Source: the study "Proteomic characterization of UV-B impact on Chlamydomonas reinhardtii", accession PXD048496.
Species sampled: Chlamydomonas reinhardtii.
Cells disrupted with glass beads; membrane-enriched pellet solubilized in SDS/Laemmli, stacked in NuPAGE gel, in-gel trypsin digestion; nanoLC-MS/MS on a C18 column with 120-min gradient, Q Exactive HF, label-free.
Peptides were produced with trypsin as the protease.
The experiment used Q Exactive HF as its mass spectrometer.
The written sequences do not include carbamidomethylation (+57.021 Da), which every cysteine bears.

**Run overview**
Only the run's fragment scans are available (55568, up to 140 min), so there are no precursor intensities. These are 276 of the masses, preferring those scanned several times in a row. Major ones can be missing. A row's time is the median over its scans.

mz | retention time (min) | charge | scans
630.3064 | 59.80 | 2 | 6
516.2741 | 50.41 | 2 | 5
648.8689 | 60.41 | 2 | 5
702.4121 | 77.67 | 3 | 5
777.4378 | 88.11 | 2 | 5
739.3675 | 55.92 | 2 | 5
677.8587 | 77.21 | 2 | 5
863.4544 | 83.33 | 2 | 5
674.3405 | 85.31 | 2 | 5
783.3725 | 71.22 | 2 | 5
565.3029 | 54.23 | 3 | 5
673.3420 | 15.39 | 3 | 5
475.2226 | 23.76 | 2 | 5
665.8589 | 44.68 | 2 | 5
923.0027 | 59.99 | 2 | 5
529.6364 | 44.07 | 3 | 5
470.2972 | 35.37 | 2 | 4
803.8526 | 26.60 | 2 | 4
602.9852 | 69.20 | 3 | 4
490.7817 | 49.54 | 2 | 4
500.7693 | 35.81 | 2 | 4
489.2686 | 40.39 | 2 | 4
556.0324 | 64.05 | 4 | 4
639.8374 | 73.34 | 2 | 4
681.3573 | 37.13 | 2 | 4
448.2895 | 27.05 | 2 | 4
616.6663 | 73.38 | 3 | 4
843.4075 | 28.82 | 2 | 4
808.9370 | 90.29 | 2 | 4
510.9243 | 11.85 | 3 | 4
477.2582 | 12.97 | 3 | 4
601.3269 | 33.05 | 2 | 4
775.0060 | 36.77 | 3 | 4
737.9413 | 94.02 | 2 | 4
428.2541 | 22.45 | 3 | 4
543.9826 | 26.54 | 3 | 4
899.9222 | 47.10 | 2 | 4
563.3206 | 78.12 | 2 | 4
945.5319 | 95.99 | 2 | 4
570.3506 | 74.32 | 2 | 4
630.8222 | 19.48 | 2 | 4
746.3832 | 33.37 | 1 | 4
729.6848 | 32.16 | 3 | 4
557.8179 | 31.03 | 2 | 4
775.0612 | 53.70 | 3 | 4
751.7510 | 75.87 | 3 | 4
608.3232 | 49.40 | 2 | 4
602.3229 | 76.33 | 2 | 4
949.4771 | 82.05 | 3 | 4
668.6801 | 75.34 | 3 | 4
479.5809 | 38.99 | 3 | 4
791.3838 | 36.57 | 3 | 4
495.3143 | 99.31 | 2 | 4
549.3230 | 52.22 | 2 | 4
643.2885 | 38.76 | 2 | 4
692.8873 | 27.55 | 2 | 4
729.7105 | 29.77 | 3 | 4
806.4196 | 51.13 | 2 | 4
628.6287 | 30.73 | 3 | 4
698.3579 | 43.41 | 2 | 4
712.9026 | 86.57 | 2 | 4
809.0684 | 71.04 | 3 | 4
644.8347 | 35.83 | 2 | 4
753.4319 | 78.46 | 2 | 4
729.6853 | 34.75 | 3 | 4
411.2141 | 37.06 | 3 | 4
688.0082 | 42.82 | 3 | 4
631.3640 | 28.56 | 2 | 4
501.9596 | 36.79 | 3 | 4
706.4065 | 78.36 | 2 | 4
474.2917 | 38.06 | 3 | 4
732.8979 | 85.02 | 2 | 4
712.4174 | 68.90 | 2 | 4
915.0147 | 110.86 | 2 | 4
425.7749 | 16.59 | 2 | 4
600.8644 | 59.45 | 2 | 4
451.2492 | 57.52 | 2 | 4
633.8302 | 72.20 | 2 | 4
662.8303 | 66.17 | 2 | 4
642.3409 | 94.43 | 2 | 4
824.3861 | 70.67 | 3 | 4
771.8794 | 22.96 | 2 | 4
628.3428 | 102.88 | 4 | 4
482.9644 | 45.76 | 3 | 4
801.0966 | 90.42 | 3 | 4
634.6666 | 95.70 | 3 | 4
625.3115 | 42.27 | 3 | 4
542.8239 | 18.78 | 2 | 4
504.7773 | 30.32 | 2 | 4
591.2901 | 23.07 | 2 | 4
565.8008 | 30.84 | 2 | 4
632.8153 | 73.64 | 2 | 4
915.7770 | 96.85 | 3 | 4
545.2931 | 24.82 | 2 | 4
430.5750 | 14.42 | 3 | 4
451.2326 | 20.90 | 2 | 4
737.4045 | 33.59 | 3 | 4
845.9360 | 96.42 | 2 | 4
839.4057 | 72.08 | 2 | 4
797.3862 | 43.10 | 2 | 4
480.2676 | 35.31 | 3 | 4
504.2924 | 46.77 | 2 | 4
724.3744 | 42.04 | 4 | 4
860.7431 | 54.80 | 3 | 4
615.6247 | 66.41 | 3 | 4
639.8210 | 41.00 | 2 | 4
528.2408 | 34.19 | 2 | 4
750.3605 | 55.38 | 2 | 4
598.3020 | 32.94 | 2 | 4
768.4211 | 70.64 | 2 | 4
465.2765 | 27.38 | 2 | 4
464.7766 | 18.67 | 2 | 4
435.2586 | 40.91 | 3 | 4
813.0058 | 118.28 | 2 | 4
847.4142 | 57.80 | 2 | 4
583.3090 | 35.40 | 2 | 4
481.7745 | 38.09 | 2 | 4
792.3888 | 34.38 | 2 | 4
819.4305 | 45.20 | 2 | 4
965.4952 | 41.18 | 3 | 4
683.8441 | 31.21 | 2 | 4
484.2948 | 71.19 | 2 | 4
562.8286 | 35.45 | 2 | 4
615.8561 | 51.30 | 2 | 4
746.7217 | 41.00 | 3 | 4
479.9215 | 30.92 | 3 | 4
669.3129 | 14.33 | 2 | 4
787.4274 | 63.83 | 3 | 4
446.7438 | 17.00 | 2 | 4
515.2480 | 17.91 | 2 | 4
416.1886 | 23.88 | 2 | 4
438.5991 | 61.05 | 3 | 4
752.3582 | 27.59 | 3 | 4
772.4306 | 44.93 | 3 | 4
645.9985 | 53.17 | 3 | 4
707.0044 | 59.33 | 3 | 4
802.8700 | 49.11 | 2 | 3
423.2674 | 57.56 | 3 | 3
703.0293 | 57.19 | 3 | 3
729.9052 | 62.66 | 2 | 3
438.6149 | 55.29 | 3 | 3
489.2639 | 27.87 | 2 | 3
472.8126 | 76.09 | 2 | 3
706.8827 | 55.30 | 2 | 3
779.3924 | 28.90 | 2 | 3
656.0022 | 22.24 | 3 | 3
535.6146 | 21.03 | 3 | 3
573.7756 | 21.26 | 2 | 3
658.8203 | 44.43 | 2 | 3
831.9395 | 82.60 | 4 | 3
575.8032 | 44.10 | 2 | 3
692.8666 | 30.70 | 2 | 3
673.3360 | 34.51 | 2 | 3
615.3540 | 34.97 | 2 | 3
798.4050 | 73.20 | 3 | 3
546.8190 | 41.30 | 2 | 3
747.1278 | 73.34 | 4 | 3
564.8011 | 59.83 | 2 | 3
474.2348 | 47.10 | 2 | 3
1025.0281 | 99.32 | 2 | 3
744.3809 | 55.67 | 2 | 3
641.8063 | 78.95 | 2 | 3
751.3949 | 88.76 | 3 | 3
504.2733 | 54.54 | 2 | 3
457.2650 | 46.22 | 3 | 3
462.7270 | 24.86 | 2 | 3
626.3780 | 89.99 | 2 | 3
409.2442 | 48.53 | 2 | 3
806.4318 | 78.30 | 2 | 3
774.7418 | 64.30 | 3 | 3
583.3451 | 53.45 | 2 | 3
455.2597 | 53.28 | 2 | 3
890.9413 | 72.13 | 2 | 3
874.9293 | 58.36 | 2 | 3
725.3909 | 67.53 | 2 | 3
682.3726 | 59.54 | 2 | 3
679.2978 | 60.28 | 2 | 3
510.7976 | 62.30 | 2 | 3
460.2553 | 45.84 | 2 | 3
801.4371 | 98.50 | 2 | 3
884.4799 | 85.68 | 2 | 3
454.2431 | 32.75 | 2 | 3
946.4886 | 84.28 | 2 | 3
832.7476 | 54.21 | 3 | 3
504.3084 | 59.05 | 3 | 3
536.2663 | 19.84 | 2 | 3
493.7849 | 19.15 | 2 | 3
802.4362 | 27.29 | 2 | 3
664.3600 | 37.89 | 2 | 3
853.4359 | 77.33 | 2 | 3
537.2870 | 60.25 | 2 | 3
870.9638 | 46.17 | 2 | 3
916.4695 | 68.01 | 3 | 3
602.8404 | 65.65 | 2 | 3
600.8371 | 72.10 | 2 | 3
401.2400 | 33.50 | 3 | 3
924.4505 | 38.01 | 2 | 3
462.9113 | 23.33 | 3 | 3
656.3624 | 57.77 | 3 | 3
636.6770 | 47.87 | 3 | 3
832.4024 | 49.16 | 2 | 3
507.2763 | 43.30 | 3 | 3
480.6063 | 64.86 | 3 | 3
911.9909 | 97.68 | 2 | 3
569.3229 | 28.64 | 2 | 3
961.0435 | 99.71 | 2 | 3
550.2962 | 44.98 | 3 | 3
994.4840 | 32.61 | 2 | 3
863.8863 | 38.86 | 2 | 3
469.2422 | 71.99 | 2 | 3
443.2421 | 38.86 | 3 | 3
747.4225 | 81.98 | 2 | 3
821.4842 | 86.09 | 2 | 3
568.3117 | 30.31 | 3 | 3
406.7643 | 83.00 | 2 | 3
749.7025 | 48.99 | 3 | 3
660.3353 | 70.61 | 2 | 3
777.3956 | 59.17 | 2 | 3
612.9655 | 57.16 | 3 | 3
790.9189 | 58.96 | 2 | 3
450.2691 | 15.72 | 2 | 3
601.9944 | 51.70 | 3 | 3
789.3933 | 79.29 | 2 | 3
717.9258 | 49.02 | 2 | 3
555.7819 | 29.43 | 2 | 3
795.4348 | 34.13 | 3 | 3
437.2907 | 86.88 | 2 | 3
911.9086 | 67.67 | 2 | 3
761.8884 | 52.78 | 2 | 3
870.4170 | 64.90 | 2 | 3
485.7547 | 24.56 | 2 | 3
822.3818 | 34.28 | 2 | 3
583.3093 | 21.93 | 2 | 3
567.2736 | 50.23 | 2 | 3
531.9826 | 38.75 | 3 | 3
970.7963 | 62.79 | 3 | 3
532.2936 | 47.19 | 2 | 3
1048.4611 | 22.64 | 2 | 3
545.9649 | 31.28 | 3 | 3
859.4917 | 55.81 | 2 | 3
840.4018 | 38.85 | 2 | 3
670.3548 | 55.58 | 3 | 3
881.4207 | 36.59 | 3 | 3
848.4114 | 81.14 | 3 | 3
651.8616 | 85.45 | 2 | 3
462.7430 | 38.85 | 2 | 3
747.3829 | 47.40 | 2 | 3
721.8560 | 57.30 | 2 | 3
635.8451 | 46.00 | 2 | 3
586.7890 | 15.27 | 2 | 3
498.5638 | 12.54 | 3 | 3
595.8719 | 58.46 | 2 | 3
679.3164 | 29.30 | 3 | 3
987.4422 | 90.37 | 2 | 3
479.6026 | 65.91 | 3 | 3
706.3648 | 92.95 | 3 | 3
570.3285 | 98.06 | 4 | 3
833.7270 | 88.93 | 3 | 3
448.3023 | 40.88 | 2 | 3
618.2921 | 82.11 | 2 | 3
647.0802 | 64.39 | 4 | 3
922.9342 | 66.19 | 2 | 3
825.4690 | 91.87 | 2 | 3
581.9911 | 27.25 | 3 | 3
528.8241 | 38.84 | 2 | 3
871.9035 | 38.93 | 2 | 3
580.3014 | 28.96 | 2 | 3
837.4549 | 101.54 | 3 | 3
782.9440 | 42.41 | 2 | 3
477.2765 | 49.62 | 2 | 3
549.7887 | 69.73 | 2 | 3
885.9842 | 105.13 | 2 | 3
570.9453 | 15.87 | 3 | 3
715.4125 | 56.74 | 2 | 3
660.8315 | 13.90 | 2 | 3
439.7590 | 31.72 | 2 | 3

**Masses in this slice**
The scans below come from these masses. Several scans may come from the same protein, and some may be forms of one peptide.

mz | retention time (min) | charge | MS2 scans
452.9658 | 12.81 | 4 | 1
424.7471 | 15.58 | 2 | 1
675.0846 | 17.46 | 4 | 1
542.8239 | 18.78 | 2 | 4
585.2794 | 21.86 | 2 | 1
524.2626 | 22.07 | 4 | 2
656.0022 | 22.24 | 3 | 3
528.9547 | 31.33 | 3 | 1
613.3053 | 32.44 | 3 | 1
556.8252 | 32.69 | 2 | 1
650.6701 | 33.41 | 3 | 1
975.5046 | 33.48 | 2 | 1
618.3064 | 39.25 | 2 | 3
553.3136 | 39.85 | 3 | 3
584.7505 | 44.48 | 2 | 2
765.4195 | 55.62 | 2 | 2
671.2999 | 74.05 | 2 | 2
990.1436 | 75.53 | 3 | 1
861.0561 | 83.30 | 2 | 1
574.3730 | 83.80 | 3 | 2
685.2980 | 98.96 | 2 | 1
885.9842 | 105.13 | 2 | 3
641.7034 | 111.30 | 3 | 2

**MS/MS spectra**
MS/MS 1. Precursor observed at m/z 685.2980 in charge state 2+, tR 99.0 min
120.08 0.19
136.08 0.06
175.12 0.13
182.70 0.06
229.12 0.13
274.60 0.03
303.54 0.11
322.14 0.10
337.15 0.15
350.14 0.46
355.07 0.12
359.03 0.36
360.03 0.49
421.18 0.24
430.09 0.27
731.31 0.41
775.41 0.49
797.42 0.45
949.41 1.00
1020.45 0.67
First choice: [+27.9949]-SSFAFAFYMDR (85%); anything else (15%)
Peaks accounted for:
* 120.08 = immonium F
* 136.08 = immonium Y
* 175.12 = y_1
* 322.14 = a_3
* 350.14 = b_3
* 421.18 = b_4
* 731.31 = y_5
* 949.41 = b_8
* 1020.45 = y_8

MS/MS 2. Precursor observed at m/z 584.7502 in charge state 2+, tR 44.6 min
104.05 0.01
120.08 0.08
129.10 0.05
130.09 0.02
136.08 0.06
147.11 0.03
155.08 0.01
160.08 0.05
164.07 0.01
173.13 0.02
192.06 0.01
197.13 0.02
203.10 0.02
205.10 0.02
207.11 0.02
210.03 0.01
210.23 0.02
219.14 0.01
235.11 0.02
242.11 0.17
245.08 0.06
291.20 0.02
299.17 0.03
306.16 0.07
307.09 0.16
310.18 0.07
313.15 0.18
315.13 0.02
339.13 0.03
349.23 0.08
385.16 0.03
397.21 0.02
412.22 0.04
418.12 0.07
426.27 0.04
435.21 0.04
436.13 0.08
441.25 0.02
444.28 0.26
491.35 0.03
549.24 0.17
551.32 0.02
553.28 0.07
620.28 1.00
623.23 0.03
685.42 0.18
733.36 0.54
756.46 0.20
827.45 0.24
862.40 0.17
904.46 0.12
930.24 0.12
First choice: [+27.9949]-YDEIANEMR (85%); anything else (15%)
Peaks accounted for:
* 104.05 = immonium M
* 136.08 = immonium Y
* 164.07 = a_1
* 192.06 = b_1
* 245.08 = internal DE
* 299.17 = internal IAN
* 306.16 = y_2
* 307.09 = b_2
* 418.12 = b_3-H2O
* 435.21 = y_3
* 436.13 = b_3
* 549.24 = y_4
* 620.28 = y_5
* 733.36 = y_6
* 862.40 = y_7

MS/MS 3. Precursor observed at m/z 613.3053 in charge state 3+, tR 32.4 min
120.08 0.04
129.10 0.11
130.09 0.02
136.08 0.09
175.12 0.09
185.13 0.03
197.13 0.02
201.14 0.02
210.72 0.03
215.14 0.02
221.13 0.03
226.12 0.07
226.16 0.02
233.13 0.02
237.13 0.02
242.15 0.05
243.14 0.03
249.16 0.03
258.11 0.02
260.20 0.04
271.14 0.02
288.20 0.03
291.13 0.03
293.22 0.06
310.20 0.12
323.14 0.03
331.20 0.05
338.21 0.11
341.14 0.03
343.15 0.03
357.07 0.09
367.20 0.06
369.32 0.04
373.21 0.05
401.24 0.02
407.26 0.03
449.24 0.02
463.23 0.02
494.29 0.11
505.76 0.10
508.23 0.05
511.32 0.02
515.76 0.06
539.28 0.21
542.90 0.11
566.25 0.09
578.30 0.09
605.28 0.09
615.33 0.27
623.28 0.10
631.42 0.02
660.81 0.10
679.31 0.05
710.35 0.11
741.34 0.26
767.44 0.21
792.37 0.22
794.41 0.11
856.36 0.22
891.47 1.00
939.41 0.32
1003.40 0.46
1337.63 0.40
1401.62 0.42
First choice: [-17.0265]-QLIVGVNKM[+15.9949]DSDTAGYK (99%)
Peaks accounted for:
* 129.10 = y_1-H2O
* 130.09 = y_1-NH3
* 136.08 = immonium Y
* 197.13 = a_2
* 271.14 = internal GVN
* 338.21 = b_3
* 367.20 = y_3
* 494.29 = b_5
* 539.28 = y_5
* 566.25 = y_10^2
* 623.28 = y_11^2
* 741.34 = y_7
* 856.36 = y_8
* 1003.40 = y_9
* 1337.63 = y_13-CH4SO
* 1401.62 = y_13

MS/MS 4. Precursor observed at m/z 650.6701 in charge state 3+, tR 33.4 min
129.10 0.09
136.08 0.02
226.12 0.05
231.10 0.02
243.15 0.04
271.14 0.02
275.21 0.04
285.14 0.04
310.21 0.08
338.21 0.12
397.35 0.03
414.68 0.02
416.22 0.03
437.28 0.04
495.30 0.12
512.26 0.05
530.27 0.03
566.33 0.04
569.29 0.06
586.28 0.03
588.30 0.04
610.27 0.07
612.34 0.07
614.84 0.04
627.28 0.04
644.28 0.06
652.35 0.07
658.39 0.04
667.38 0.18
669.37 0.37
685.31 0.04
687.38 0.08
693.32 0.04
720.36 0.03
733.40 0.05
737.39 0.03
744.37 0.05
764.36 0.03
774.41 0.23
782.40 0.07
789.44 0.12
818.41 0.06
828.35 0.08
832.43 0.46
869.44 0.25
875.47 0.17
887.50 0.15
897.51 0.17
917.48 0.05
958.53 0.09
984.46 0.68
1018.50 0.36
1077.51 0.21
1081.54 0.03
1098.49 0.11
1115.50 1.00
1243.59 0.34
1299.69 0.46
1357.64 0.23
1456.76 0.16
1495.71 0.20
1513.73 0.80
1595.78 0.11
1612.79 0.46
Compared with scan 3, the neutral mass is about 112.09 Da heavier. Recurring here: scan 3's b_3. Moved by the same mass: that scan's y_9 to 1115.50 (y_10 here), y_13 to 1513.73 (y_14 here).
First choice: [-17.0265]-QLIVGVNKMDSDTAGYKK (99%)
Peaks accounted for:
* 129.10 = y_1-H2O
* 136.08 = immonium Y
* 243.15 = internal NK
* 271.14 = internal GVN
* 275.21 = y_2
* 310.21 = a_3
* 338.21 = b_3
* 437.28 = b_4
* 495.30 = y_4
* 566.33 = y_5
* 667.38 = y_6
* 720.36 = y_13-NH3^2
* 782.40 = y_7
* 869.44 = y_8
* 984.46 = y_9
* 1098.49 = y_10-NH3
* 1115.50 = y_10
* 1243.59 = y_11
* 1357.64 = y_12
* 1495.71 = b_15-NH3
* 1513.73 = y_14
* 1595.78 = y_15-NH3
* 1612.79 = y_15

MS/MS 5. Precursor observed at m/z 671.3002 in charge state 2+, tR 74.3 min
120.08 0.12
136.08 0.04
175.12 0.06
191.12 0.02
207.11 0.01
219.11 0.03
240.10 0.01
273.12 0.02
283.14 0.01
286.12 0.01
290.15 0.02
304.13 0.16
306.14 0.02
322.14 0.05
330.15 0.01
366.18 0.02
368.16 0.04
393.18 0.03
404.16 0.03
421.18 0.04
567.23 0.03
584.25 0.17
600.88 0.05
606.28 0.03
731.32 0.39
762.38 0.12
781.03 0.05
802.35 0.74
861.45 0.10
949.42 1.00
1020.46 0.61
Compared with scan 1, this peptide measures about 28.00 Da lighter. Shared peaks include scan 1's y_1, y_5 and y_8. Shifted by that mass: that scan's b_3 to 322.14, b_4 to 393.18.
First choice: SSFAFAFYMDR (99%)
Peaks accounted for:
* 120.08 = immonium F
* 136.08 = immonium Y
* 175.12 = y_1
* 191.12 = internal FA-CO
* 219.11 = internal FA
* 273.12 = y_2-NH3
* 290.15 = y_2
* 304.13 = b_3-H2O
* 306.14 = internal SFA
* 322.14 = b_3
* 366.18 = internal FAF
* 393.18 = b_4
* 404.16 = y_3-NH3
* 421.18 = y_3
* 567.23 = y_4-NH3
* 584.25 = y_4
* 731.32 = y_5
* 802.35 = y_6
* 949.42 = y_7
* 1020.46 = y_8

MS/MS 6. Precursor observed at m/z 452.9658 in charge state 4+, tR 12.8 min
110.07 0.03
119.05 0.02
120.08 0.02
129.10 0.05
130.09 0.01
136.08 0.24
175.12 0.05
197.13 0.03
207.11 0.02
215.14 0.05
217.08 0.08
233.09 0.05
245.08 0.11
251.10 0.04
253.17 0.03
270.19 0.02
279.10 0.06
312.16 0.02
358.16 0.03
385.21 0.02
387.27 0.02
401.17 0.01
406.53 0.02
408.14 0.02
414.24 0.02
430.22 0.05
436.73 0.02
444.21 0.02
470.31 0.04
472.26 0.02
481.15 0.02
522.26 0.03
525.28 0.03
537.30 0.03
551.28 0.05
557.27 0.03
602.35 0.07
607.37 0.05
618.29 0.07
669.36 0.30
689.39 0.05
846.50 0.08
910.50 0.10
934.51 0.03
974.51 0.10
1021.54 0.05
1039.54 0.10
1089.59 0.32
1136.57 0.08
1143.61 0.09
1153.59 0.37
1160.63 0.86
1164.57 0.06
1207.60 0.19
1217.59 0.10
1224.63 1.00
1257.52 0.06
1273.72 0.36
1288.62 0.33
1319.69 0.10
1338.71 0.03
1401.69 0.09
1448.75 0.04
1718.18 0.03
First choice: YDEIANEM[+15.9949]RHM[+15.9949]LVR (99%)
Peaks accounted for:
* 110.07 = immonium H
* 136.08 = immonium Y
* 175.12 = y_1
* 251.10 = a_2
* 279.10 = b_2
* 387.27 = y_3
* 406.53 = y_9^3
* 408.14 = b_3
* 414.24 = y_6^2
* 430.22 = y_10^3
* 470.31 = y_4-CH4SO
* 607.37 = y_5-CH4SO
* 910.50 = y_7-CH4SO
* 1039.54 = y_8-CH4SO
* 1153.59 = y_9-CH4SO
* 1217.59 = y_9
* 1224.63 = y_10-CH4SO
* 1257.52 = b_10-H2O
* 1288.62 = y_10

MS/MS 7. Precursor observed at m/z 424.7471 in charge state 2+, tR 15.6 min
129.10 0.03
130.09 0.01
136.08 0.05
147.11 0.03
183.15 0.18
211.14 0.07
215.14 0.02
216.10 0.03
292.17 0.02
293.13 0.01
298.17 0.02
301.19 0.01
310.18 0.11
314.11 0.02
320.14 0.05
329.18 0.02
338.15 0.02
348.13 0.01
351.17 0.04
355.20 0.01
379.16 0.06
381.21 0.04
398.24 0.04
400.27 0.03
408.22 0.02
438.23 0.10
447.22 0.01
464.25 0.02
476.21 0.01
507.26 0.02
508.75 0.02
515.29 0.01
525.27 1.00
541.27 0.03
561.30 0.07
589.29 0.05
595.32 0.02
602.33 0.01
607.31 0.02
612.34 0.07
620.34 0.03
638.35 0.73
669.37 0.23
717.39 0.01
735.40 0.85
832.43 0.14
First choice: LPISGAYK (99%)
Peaks accounted for:
* 129.10 = y_1-H2O
* 130.09 = y_1-NH3
* 136.08 = immonium Y
* 147.11 = y_1
* 183.15 = a_2
* 211.14 = b_2
* 216.10 = internal SGA
* 292.17 = y_2-H2O
* 298.17 = internal PIS
* 310.18 = y_2
* 329.18 = internal ISGA
* 355.20 = internal PISG
* 379.16 = internal SGAY
* 381.21 = y_3
* 438.23 = y_4
* 507.26 = y_5-H2O
* 525.27 = y_5
* 589.29 = internal PISGAY
* 620.34 = y_6-H2O
* 638.35 = y_6
* 717.39 = y_7-H2O
* 735.40 = y_7

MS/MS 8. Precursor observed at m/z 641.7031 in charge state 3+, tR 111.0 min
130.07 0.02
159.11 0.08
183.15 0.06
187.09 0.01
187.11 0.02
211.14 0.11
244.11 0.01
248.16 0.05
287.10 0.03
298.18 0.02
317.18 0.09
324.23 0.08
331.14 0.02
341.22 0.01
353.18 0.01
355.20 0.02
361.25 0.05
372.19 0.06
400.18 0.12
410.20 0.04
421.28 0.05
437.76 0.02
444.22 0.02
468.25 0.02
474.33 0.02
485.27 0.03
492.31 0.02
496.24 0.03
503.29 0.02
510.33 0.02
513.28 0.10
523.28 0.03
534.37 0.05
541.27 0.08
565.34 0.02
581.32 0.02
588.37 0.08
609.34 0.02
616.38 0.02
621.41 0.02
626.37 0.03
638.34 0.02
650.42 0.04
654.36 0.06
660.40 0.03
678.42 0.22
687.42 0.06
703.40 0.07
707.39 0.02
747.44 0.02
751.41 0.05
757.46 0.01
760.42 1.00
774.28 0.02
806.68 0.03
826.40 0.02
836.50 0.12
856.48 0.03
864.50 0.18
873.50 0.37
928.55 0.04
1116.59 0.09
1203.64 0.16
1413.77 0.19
First choice: SVPILPISGWLGDNLITK (99%)
Peaks accounted for:
* 159.11 = a_2
* 183.15 = internal PI-CO
* 187.11 = b_2
* 211.14 = internal PI
* 244.11 = internal GW
* 248.16 = y_2
* 287.10 = internal GDN
* 298.18 = internal PIS
* 324.23 = internal PIL
* 331.14 = internal SGW
* 341.22 = internal NLI
* 355.20 = internal PISG
* 361.25 = y_3
* 400.18 = internal LGDN
* 421.28 = internal PILP
* 444.22 = internal ISGW
* 474.33 = y_4
* 492.31 = b_5-H2O
* 510.33 = b_5
* 534.37 = internal PILPI
* 541.27 = internal PISGW
* 588.37 = y_5
* 654.36 = internal PISGWL
* 703.40 = y_6
* 707.39 = y_13^2
* 760.42 = y_7
* 856.48 = y_8-NH3
* 873.50 = y_8
* 1116.59 = y_10
* 1203.64 = y_11
* 1413.77 = y_13

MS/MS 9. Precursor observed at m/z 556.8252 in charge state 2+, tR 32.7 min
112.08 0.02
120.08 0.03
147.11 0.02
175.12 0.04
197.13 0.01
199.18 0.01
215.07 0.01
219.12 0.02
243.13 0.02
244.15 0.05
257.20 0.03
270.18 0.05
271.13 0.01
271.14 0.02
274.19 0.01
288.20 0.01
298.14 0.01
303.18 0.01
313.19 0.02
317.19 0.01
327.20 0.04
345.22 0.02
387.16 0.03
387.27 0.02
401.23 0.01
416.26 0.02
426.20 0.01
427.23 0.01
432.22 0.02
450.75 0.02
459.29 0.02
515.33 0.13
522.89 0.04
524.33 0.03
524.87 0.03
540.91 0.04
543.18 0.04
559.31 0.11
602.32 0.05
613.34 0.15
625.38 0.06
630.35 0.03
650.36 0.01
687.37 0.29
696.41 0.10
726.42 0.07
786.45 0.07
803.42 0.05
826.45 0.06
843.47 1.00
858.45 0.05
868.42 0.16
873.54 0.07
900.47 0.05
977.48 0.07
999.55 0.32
First choice: IK[+27.9949]GVGDVLAGR (55%); [+27.9949]-IKGVGDVLAGR (30%)
Peaks accounted for (best match):
* 175.12 = y_1
* 270.18 = b_2
* 303.18 = y_3
* 313.19 = internal K[+27.9949]GV
* 327.20 = b_3
* 416.26 = y_4
* 515.33 = y_5
* 613.34 = y_6-NH3
* 630.35 = y_6
* 687.37 = y_7
* 786.45 = y_8
* 843.47 = y_9
* 999.55 = y_10

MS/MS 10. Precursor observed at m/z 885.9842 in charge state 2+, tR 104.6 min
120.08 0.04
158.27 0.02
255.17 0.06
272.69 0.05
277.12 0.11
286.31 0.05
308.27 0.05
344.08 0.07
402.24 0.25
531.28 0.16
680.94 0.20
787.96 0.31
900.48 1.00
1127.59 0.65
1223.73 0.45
First choice: [+27.9949]-LLFELGGIPERELEK (40%); anything else (60%)
Peaks accounted for:
* 120.08 = immonium F
* 255.17 = b_2
* 277.12 = internal FE
* 402.24 = b_3
* 531.28 = b_4
* 900.48 = y_7

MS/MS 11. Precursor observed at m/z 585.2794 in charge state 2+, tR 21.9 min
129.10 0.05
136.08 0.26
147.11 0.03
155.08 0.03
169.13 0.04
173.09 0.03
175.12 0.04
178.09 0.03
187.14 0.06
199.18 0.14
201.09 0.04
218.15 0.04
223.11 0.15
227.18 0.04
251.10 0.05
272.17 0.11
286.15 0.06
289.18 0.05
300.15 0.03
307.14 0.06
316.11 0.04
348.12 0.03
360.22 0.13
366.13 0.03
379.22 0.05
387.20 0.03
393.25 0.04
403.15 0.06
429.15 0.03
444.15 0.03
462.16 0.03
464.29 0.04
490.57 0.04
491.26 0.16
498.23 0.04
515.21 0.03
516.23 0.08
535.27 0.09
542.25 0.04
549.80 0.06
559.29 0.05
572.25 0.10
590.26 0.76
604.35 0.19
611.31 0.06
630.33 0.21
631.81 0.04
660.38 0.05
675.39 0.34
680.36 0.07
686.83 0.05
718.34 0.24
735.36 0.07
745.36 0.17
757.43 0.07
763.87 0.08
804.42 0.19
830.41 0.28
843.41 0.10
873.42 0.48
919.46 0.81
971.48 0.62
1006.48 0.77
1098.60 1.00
First choice: no confident match

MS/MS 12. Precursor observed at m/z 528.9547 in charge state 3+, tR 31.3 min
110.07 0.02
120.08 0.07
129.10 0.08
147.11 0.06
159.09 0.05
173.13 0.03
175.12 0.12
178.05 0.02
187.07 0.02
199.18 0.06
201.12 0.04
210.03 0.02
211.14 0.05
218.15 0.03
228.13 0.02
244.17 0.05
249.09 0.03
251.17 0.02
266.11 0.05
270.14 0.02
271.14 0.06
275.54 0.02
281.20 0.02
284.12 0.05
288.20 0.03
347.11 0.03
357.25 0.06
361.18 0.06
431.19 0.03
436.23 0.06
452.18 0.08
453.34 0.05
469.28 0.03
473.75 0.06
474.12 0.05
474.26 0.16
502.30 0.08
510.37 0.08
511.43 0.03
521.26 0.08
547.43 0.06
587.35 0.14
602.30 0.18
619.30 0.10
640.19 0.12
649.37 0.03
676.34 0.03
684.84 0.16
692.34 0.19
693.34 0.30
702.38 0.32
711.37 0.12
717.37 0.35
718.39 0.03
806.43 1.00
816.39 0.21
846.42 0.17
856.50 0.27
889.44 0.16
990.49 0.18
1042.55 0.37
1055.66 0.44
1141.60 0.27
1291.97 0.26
First choice: no confident match

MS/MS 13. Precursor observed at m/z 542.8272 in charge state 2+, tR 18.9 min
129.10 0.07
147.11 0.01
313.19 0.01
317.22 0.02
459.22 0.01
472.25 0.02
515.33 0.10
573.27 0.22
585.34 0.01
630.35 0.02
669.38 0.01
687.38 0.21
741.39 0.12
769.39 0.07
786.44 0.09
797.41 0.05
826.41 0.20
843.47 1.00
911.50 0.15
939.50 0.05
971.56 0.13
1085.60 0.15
First choice: IKGVGDVLAGR (99%)
Peaks accounted for:
* 515.33 = y_5
* 630.35 = y_6
* 687.38 = y_7
* 786.44 = y_8
* 843.47 = y_9
* 971.56 = y_10

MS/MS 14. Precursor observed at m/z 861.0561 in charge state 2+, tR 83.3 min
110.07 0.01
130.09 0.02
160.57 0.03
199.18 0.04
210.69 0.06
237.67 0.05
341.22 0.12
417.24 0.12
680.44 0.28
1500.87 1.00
First choice: LINLLGVKQLIVGVNK (60%); anything else (40%)
Peaks accounted for:
* 130.09 = y_1-NH3
* 199.18 = a_2
* 341.22 = b_3
* 417.24 = y_4

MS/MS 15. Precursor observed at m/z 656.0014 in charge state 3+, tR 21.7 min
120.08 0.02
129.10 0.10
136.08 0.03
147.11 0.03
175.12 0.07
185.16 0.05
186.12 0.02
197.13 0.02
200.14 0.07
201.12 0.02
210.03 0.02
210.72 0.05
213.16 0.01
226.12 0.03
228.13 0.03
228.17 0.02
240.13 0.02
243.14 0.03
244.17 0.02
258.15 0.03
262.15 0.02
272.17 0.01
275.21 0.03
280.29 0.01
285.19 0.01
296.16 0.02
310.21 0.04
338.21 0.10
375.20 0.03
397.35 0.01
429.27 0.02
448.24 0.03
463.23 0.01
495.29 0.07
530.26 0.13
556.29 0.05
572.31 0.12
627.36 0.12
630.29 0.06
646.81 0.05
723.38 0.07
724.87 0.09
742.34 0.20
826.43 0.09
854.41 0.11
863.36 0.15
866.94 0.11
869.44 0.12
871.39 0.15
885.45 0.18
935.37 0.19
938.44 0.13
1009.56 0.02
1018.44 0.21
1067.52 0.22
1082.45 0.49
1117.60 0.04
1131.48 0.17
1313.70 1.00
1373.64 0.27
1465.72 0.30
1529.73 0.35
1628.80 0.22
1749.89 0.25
Compared with scan 4, this peptide measures about 15.99 Da heavier. Shared peaks include that scan's b_3, y_2, y_4 and y_8. Moved by the same mass: that scan's y_10 to 1131.48, y_12 to 1373.64, y_14 to 1529.73, y_15 to 1628.80.
First choice: [-17.0265]-QLIVGVNKM[+15.9949]DSDTAGYKK (99%)
Peaks accounted for:
* 129.10 = y_1-H2O
* 136.08 = immonium Y
* 147.11 = y_1
* 197.13 = a_2
* 275.21 = y_2
* 310.21 = a_3
* 338.21 = b_3
* 495.29 = y_4
* 630.29 = y_11^2
* 869.44 = y_8
* 1131.48 = y_10
* 1373.64 = y_12
* 1465.72 = y_14-CH4SO
* 1529.73 = y_14
* 1628.80 = y_15

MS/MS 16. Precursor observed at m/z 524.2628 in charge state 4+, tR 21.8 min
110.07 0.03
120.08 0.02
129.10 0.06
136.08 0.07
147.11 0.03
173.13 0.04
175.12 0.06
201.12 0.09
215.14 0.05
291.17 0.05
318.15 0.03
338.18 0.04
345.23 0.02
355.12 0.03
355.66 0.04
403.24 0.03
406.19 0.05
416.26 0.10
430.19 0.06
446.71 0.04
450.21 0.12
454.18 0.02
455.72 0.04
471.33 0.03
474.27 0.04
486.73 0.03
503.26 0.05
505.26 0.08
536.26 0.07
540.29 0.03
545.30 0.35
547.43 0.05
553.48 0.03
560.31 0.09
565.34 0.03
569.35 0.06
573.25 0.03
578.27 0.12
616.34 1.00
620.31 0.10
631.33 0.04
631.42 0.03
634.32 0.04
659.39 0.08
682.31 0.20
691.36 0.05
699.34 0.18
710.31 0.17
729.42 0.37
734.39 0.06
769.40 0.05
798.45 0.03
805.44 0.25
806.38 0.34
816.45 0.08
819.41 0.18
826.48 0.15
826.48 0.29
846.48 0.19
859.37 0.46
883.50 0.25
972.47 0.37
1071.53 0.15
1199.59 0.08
First choice: [+42.0106]-SEGKEHLSIVICGHVDSGK (99%)
Peaks accounted for:
* 110.07 = immonium H
* 129.10 = y_1-H2O
* 147.11 = y_1
* 291.17 = y_3
* 338.18 = internal HLS
* 355.12 = internal CGH
* 355.66 = b_6^2
* 406.19 = y_4
* 430.19 = y_8^2
* 446.71 = b_8-H2O^2
* 454.18 = internal CGHV
* 455.72 = b_8^2
* 486.73 = y_9^2
* 503.26 = b_9-H2O^2
* 505.26 = y_5
* 536.26 = y_10^2
* 573.25 = b_5
* 682.31 = y_7-NH3
* 699.34 = y_7
* 710.31 = b_6
* 806.38 = b_7-NH3
* 859.37 = y_8
* 972.47 = y_9
* 1071.53 = y_10
Likely interfering peptide: YGPLAEAVAR/2 at m/z 523.78, with y_1 175.12, b_3 318.15, y_3 345.23, y_4 416.26, y_5 545.30, y_6 616.34, y_7 729.42, y_8 826.48, y_9 883.50

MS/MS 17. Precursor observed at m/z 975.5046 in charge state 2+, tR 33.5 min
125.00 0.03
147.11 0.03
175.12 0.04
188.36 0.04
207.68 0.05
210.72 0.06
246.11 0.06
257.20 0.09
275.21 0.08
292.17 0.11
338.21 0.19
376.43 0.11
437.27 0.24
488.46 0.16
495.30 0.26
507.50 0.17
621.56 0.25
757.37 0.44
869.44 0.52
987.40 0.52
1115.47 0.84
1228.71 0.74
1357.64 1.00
Same neutral mass as scan 4, in a different charge state and at about the same time. Recurring here: that scan's b_3, b_4, y_2, y_4, y_8 and y_12.
First choice: [-17.0265]-QLIVGVNKMDSDTAGYKK (90%)
Peaks accounted for:
* 147.11 = y_1
* 257.20 = y_2-H2O
* 275.21 = y_2
* 292.17 = internal YK
* 338.21 = b_3
* 437.27 = b_4
* 495.30 = y_4
* 757.37 = y_14^2
* 869.44 = y_8
* 1357.64 = y_12

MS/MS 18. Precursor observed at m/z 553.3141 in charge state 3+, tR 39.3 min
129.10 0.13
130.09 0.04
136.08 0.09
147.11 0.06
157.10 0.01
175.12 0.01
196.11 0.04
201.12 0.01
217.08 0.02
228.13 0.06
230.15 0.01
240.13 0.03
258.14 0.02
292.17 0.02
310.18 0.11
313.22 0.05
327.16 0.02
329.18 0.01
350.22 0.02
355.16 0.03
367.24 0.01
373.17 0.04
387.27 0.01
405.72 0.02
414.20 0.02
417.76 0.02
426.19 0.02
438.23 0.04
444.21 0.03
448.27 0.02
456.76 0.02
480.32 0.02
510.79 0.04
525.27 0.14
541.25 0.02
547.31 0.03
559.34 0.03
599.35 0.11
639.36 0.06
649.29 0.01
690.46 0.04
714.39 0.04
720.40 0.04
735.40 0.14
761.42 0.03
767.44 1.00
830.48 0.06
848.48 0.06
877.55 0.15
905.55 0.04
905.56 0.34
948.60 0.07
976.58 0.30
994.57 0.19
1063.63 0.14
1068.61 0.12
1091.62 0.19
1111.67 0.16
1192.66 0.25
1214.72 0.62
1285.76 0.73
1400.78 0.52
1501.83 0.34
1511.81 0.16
Relative to scan 7, the neutral mass is about 809.44 Da heavier. Shared peaks include that scan's y_1, y_2, y_4, y_5 and y_7.
First choice: [+27.9949]-KTDAPLRLPISGAYK (90%)
Peaks accounted for:
* 129.10 = a_1
* 130.09 = y_1-NH3
* 136.08 = immonium Y
* 147.11 = y_1
* 157.10 = b_1
* 201.12 = internal IS
* 217.08 = internal TD
* 230.15 = a_2
* 240.13 = b_2-H2O
* 258.14 = b_2
* 292.17 = y_2-H2O
* 310.18 = y_2
* 329.18 = internal ISGA
* 355.16 = b_3-H2O
* 367.24 = internal PLR
* 373.17 = b_3
* 405.72 = b_7^2
* 426.19 = b_4-H2O
* 438.23 = y_4
* 444.21 = b_4
* 510.79 = b_9^2
* 525.27 = y_5
* 547.31 = precursor-H2O^3
* 559.34 = y_10^2
* 599.35 = y_11-NH3^2
* 639.36 = b_12^2
* 690.46 = internal PLRLPI
* 735.40 = y_7
* 830.48 = y_8-H2O
* 848.48 = y_8
* 1214.72 = y_11
* 1285.76 = y_12
* 1400.78 = y_13
* 1501.83 = y_14
* 1511.81 = b_14

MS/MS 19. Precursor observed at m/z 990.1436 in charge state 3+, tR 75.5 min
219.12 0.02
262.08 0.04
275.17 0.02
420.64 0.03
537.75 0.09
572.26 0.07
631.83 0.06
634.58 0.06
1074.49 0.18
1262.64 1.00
First choice: NM[+15.9949]ISGAAQADVCLLM[+15.9949]VPADGNFTTAIQK (60%); anything else (40%)
Peaks accounted for:
* 262.08 = b_2
* 275.17 = y_2
* 572.26 = b_6-H2O
* 631.83 = y_12^2
* 1074.49 = b_11
* 1262.64 = y_12

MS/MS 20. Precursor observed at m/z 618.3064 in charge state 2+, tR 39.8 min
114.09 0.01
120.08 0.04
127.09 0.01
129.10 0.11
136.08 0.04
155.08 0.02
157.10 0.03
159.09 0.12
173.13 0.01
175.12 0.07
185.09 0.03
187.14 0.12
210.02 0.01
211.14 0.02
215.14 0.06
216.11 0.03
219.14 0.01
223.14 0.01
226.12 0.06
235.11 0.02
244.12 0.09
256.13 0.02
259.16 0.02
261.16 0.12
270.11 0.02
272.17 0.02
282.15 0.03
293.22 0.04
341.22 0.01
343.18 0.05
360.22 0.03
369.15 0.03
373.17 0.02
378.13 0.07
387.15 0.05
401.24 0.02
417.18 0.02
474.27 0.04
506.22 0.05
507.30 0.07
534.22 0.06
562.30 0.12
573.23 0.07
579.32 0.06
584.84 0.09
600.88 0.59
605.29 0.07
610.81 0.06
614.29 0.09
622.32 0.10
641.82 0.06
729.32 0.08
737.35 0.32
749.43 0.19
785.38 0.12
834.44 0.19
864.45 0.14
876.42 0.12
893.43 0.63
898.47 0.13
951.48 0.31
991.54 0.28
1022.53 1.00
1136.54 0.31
First choice: VGWK[+27.9949]DDFVNK (90%)
Peaks accounted for:
* 120.08 = immonium F
* 129.10 = a_2
* 157.10 = b_2
* 159.09 = immonium W
* 261.16 = y_2
* 343.18 = b_3
* 360.22 = y_3
* 378.13 = internal DDF
* 387.15 = internal K[+27.9949]DD
* 507.30 = y_4
* 534.22 = internal K[+27.9949]DDF
* 605.29 = y_5-NH3
* 614.29 = b_5
* 622.32 = y_5
* 729.32 = b_6
* 737.35 = y_6
* 876.42 = y_7-NH3
* 893.43 = y_7
* 1136.54 = y_9

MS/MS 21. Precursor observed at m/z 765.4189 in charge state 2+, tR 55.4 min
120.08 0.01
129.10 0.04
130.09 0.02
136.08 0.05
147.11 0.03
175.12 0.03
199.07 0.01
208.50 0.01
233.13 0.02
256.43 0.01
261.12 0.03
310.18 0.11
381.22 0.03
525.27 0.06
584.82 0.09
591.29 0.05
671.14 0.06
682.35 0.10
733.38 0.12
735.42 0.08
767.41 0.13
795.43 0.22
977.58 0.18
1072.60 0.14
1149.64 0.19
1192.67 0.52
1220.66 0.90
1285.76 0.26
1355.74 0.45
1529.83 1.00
Against scan 18, this peptide measures about 128.10 Da lighter. Recurring here: that scan's y_1, y_2, y_5 and y_12.
First choice: [+27.9949]-TDAPLRLPISGAYK (80%); anything else (20%)
Peaks accounted for:
* 129.10 = y_1-H2O
* 130.09 = y_1-NH3
* 136.08 = immonium Y
* 147.11 = y_1
* 310.18 = y_2
* 381.22 = y_3
* 525.27 = y_5
* 682.35 = b_6
* 735.42 = y_7
* 795.43 = b_7
* 1149.64 = b_11
* 1192.67 = a_12
* 1220.66 = b_12
* 1285.76 = y_12
* 1529.83 = precursor

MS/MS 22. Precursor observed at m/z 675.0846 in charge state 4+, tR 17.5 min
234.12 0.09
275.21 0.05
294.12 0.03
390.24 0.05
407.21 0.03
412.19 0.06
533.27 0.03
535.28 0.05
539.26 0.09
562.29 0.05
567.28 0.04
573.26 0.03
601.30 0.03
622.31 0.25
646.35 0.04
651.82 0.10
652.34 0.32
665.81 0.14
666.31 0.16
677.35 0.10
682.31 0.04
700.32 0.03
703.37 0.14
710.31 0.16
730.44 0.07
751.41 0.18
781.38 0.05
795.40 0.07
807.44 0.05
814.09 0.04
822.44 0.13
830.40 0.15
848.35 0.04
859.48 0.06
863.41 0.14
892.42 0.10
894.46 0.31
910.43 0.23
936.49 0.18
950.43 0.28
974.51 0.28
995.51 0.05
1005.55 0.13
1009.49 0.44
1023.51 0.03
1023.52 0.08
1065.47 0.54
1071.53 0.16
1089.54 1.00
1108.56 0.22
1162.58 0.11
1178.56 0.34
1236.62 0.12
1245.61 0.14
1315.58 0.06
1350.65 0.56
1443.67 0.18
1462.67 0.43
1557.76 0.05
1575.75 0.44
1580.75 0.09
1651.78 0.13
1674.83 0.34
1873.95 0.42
Relative to scan 16, the neutral mass is about 603.29 Da heavier. The peaks in common include scan 16's b_5 and b_6. Shifted by that mass: scan 16's y_3 to 894.46 (y_9 here), y_4 to 1009.49 (y_10 here), y_5 to 1108.56 (y_11 here), y_8 to 1462.67 (y_14 here), y_9 to 1575.75 (y_15 here).
First choice: [+42.0106]-SEGKEHLSIVICGHVDSGKSTTTGR (98%)
Peaks accounted for:
* 535.28 = y_5
* 573.26 = b_5
* 622.31 = y_6
* 651.82 = y_13^2
* 710.31 = b_6
* 795.40 = b_14^2
* 807.44 = y_8
* 892.42 = b_8-H2O
* 894.46 = y_9
* 910.43 = b_8
* 995.51 = a_9
* 1009.49 = y_10
* 1023.51 = b_9
* 1108.56 = y_11
* 1245.61 = y_12
* 1462.67 = y_14
* 1557.76 = y_15-H2O
* 1575.75 = y_15
* 1674.83 = y_16
Likely interfering peptide: NFDDENLIDKK/2 at m/z 675.83, with y_2 275.21, y_3 390.24, y_6 730.44, b_7 848.35, y_7 859.48, y_9 1089.54, y_10 1236.62

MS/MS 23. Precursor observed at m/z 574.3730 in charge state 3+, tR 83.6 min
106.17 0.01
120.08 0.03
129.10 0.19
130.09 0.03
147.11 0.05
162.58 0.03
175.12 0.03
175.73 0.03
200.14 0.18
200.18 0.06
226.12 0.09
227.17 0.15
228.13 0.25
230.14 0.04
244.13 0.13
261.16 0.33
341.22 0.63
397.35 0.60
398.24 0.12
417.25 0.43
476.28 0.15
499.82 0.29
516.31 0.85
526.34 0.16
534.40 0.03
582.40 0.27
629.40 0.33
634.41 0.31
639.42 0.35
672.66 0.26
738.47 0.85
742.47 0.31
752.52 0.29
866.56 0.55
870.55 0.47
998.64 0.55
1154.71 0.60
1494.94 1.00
First choice: LINLLGVKQLIVGVNK (99%)
Peaks accounted for:
* 129.10 = y_1-H2O
* 130.09 = y_1-NH3
* 147.11 = y_1
* 200.14 = internal IN-CO
* 227.17 = b_2
* 228.13 = internal IN
* 244.13 = y_2-NH3
* 261.16 = y_2
* 341.22 = b_3
* 398.24 = internal NLLG
* 417.25 = y_4
* 499.82 = y_9^2
* 516.31 = y_5
* 629.40 = y_6
* 634.41 = y_12^2
* 870.55 = y_8
* 998.64 = y_9
* 1154.71 = y_11
* 1494.94 = y_14

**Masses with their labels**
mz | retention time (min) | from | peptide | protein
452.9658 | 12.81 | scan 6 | YDEIANEM[+15.9949]RHM[+15.9949]LVR | Elongation factor Tu, chloroplastic (A0A2K3D3E1)
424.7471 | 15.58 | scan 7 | LPISGAYK | Elongation factor Tu, chloroplastic (A0A2K3D3E1)
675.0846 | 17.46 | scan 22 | [+42.0106]-SEGKEHLSIVICGHVDSGKSTTTGR | Elongation factor Tu, chloroplastic (A0A2K3D3E1)
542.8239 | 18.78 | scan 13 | IKGVGDVLAGR | Elongation factor Tu, chloroplastic (A0A2K3D3E1)
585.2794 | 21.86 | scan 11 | unknown | -
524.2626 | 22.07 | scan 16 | [+42.0106]-SEGKEHLSIVICGHVDSGK | Elongation factor Tu, chloroplastic (A0A2K3D3E1)
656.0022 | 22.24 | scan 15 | [-17.0265]-QLIVGVNKM[+15.9949]DSDTAGYKK | Elongation factor Tu, chloroplastic (A0A2K3D3E1)
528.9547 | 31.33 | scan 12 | unknown | -
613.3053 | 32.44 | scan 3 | [-17.0265]-QLIVGVNKM[+15.9949]DSDTAGYK | Elongation factor Tu, chloroplastic (A0A2K3D3E1)
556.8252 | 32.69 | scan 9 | IK[+27.9949]GVGDVLAGR (site uncertain) | Elongation factor Tu, chloroplastic (A0A2K3D3E1)
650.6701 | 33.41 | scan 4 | [-17.0265]-QLIVGVNKMDSDTAGYKK | Elongation factor Tu, chloroplastic (A0A2K3D3E1)
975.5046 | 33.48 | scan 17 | [-17.0265]-QLIVGVNKMDSDTAGYKK | Elongation factor Tu, chloroplastic (A0A2K3D3E1)
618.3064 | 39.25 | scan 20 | VGWK[+27.9949]DDFVNK | Elongation factor Tu, chloroplastic (A0A2K3D3E1)
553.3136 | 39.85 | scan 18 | [+27.9949]-KTDAPLRLPISGAYK | Elongation factor Tu, chloroplastic (A0A2K3D3E1)
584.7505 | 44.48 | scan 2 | [+27.9949]-YDEIANEMR | Elongation factor Tu, chloroplastic (A0A2K3D3E1)
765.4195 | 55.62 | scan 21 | [+27.9949]-TDAPLRLPISGAYK (uncertain) | Elongation factor Tu, chloroplastic (A0A2K3D3E1), if the peptide is right
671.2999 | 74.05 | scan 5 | SSFAFAFYMDR | Elongation factor Tu, chloroplastic (A0A2K3D3E1)
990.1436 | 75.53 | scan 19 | NM[+15.9949]ISGAAQADVCLLM[+15.9949]VPADGNFTTAIQK (uncertain) | Elongation factor Tu, chloroplastic (A0A2K3D3E1), if the peptide is right
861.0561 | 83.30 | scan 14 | LINLLGVKQLIVGVNK (uncertain) | Elongation factor Tu, chloroplastic (A0A2K3D3E1), if the peptide is right
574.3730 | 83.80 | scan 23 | LINLLGVKQLIVGVNK | Elongation factor Tu, chloroplastic (A0A2K3D3E1)
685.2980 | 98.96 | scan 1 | [+27.9949]-SSFAFAFYMDR | Elongation factor Tu, chloroplastic (A0A2K3D3E1)
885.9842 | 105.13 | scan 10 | [+27.9949]-LLFELGGIPERELEK (only a guess) | Elongation factor Tu, chloroplastic (A0A2K3D3E1), if the peptide is right
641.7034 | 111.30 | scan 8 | SVPILPISGWLGDNLITK | Elongation factor Tu, chloroplastic (A0A2K3D3E1)

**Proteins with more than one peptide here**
- Scans 1, 2, 3, 4, 5, 6, 7, 8, 9, 13, 15, 16, 17, 18, 20, 22 and 23: 13 peptides of Elongation factor Tu, chloroplastic (CHLRE_12g498600v5, A0A2K3D3E1). These scans cover residues 41-65, 91-101, 185-210, 213-254 and 293-318 of its 502 residues. Scans 10, 14, 19 and 21 may belong here too.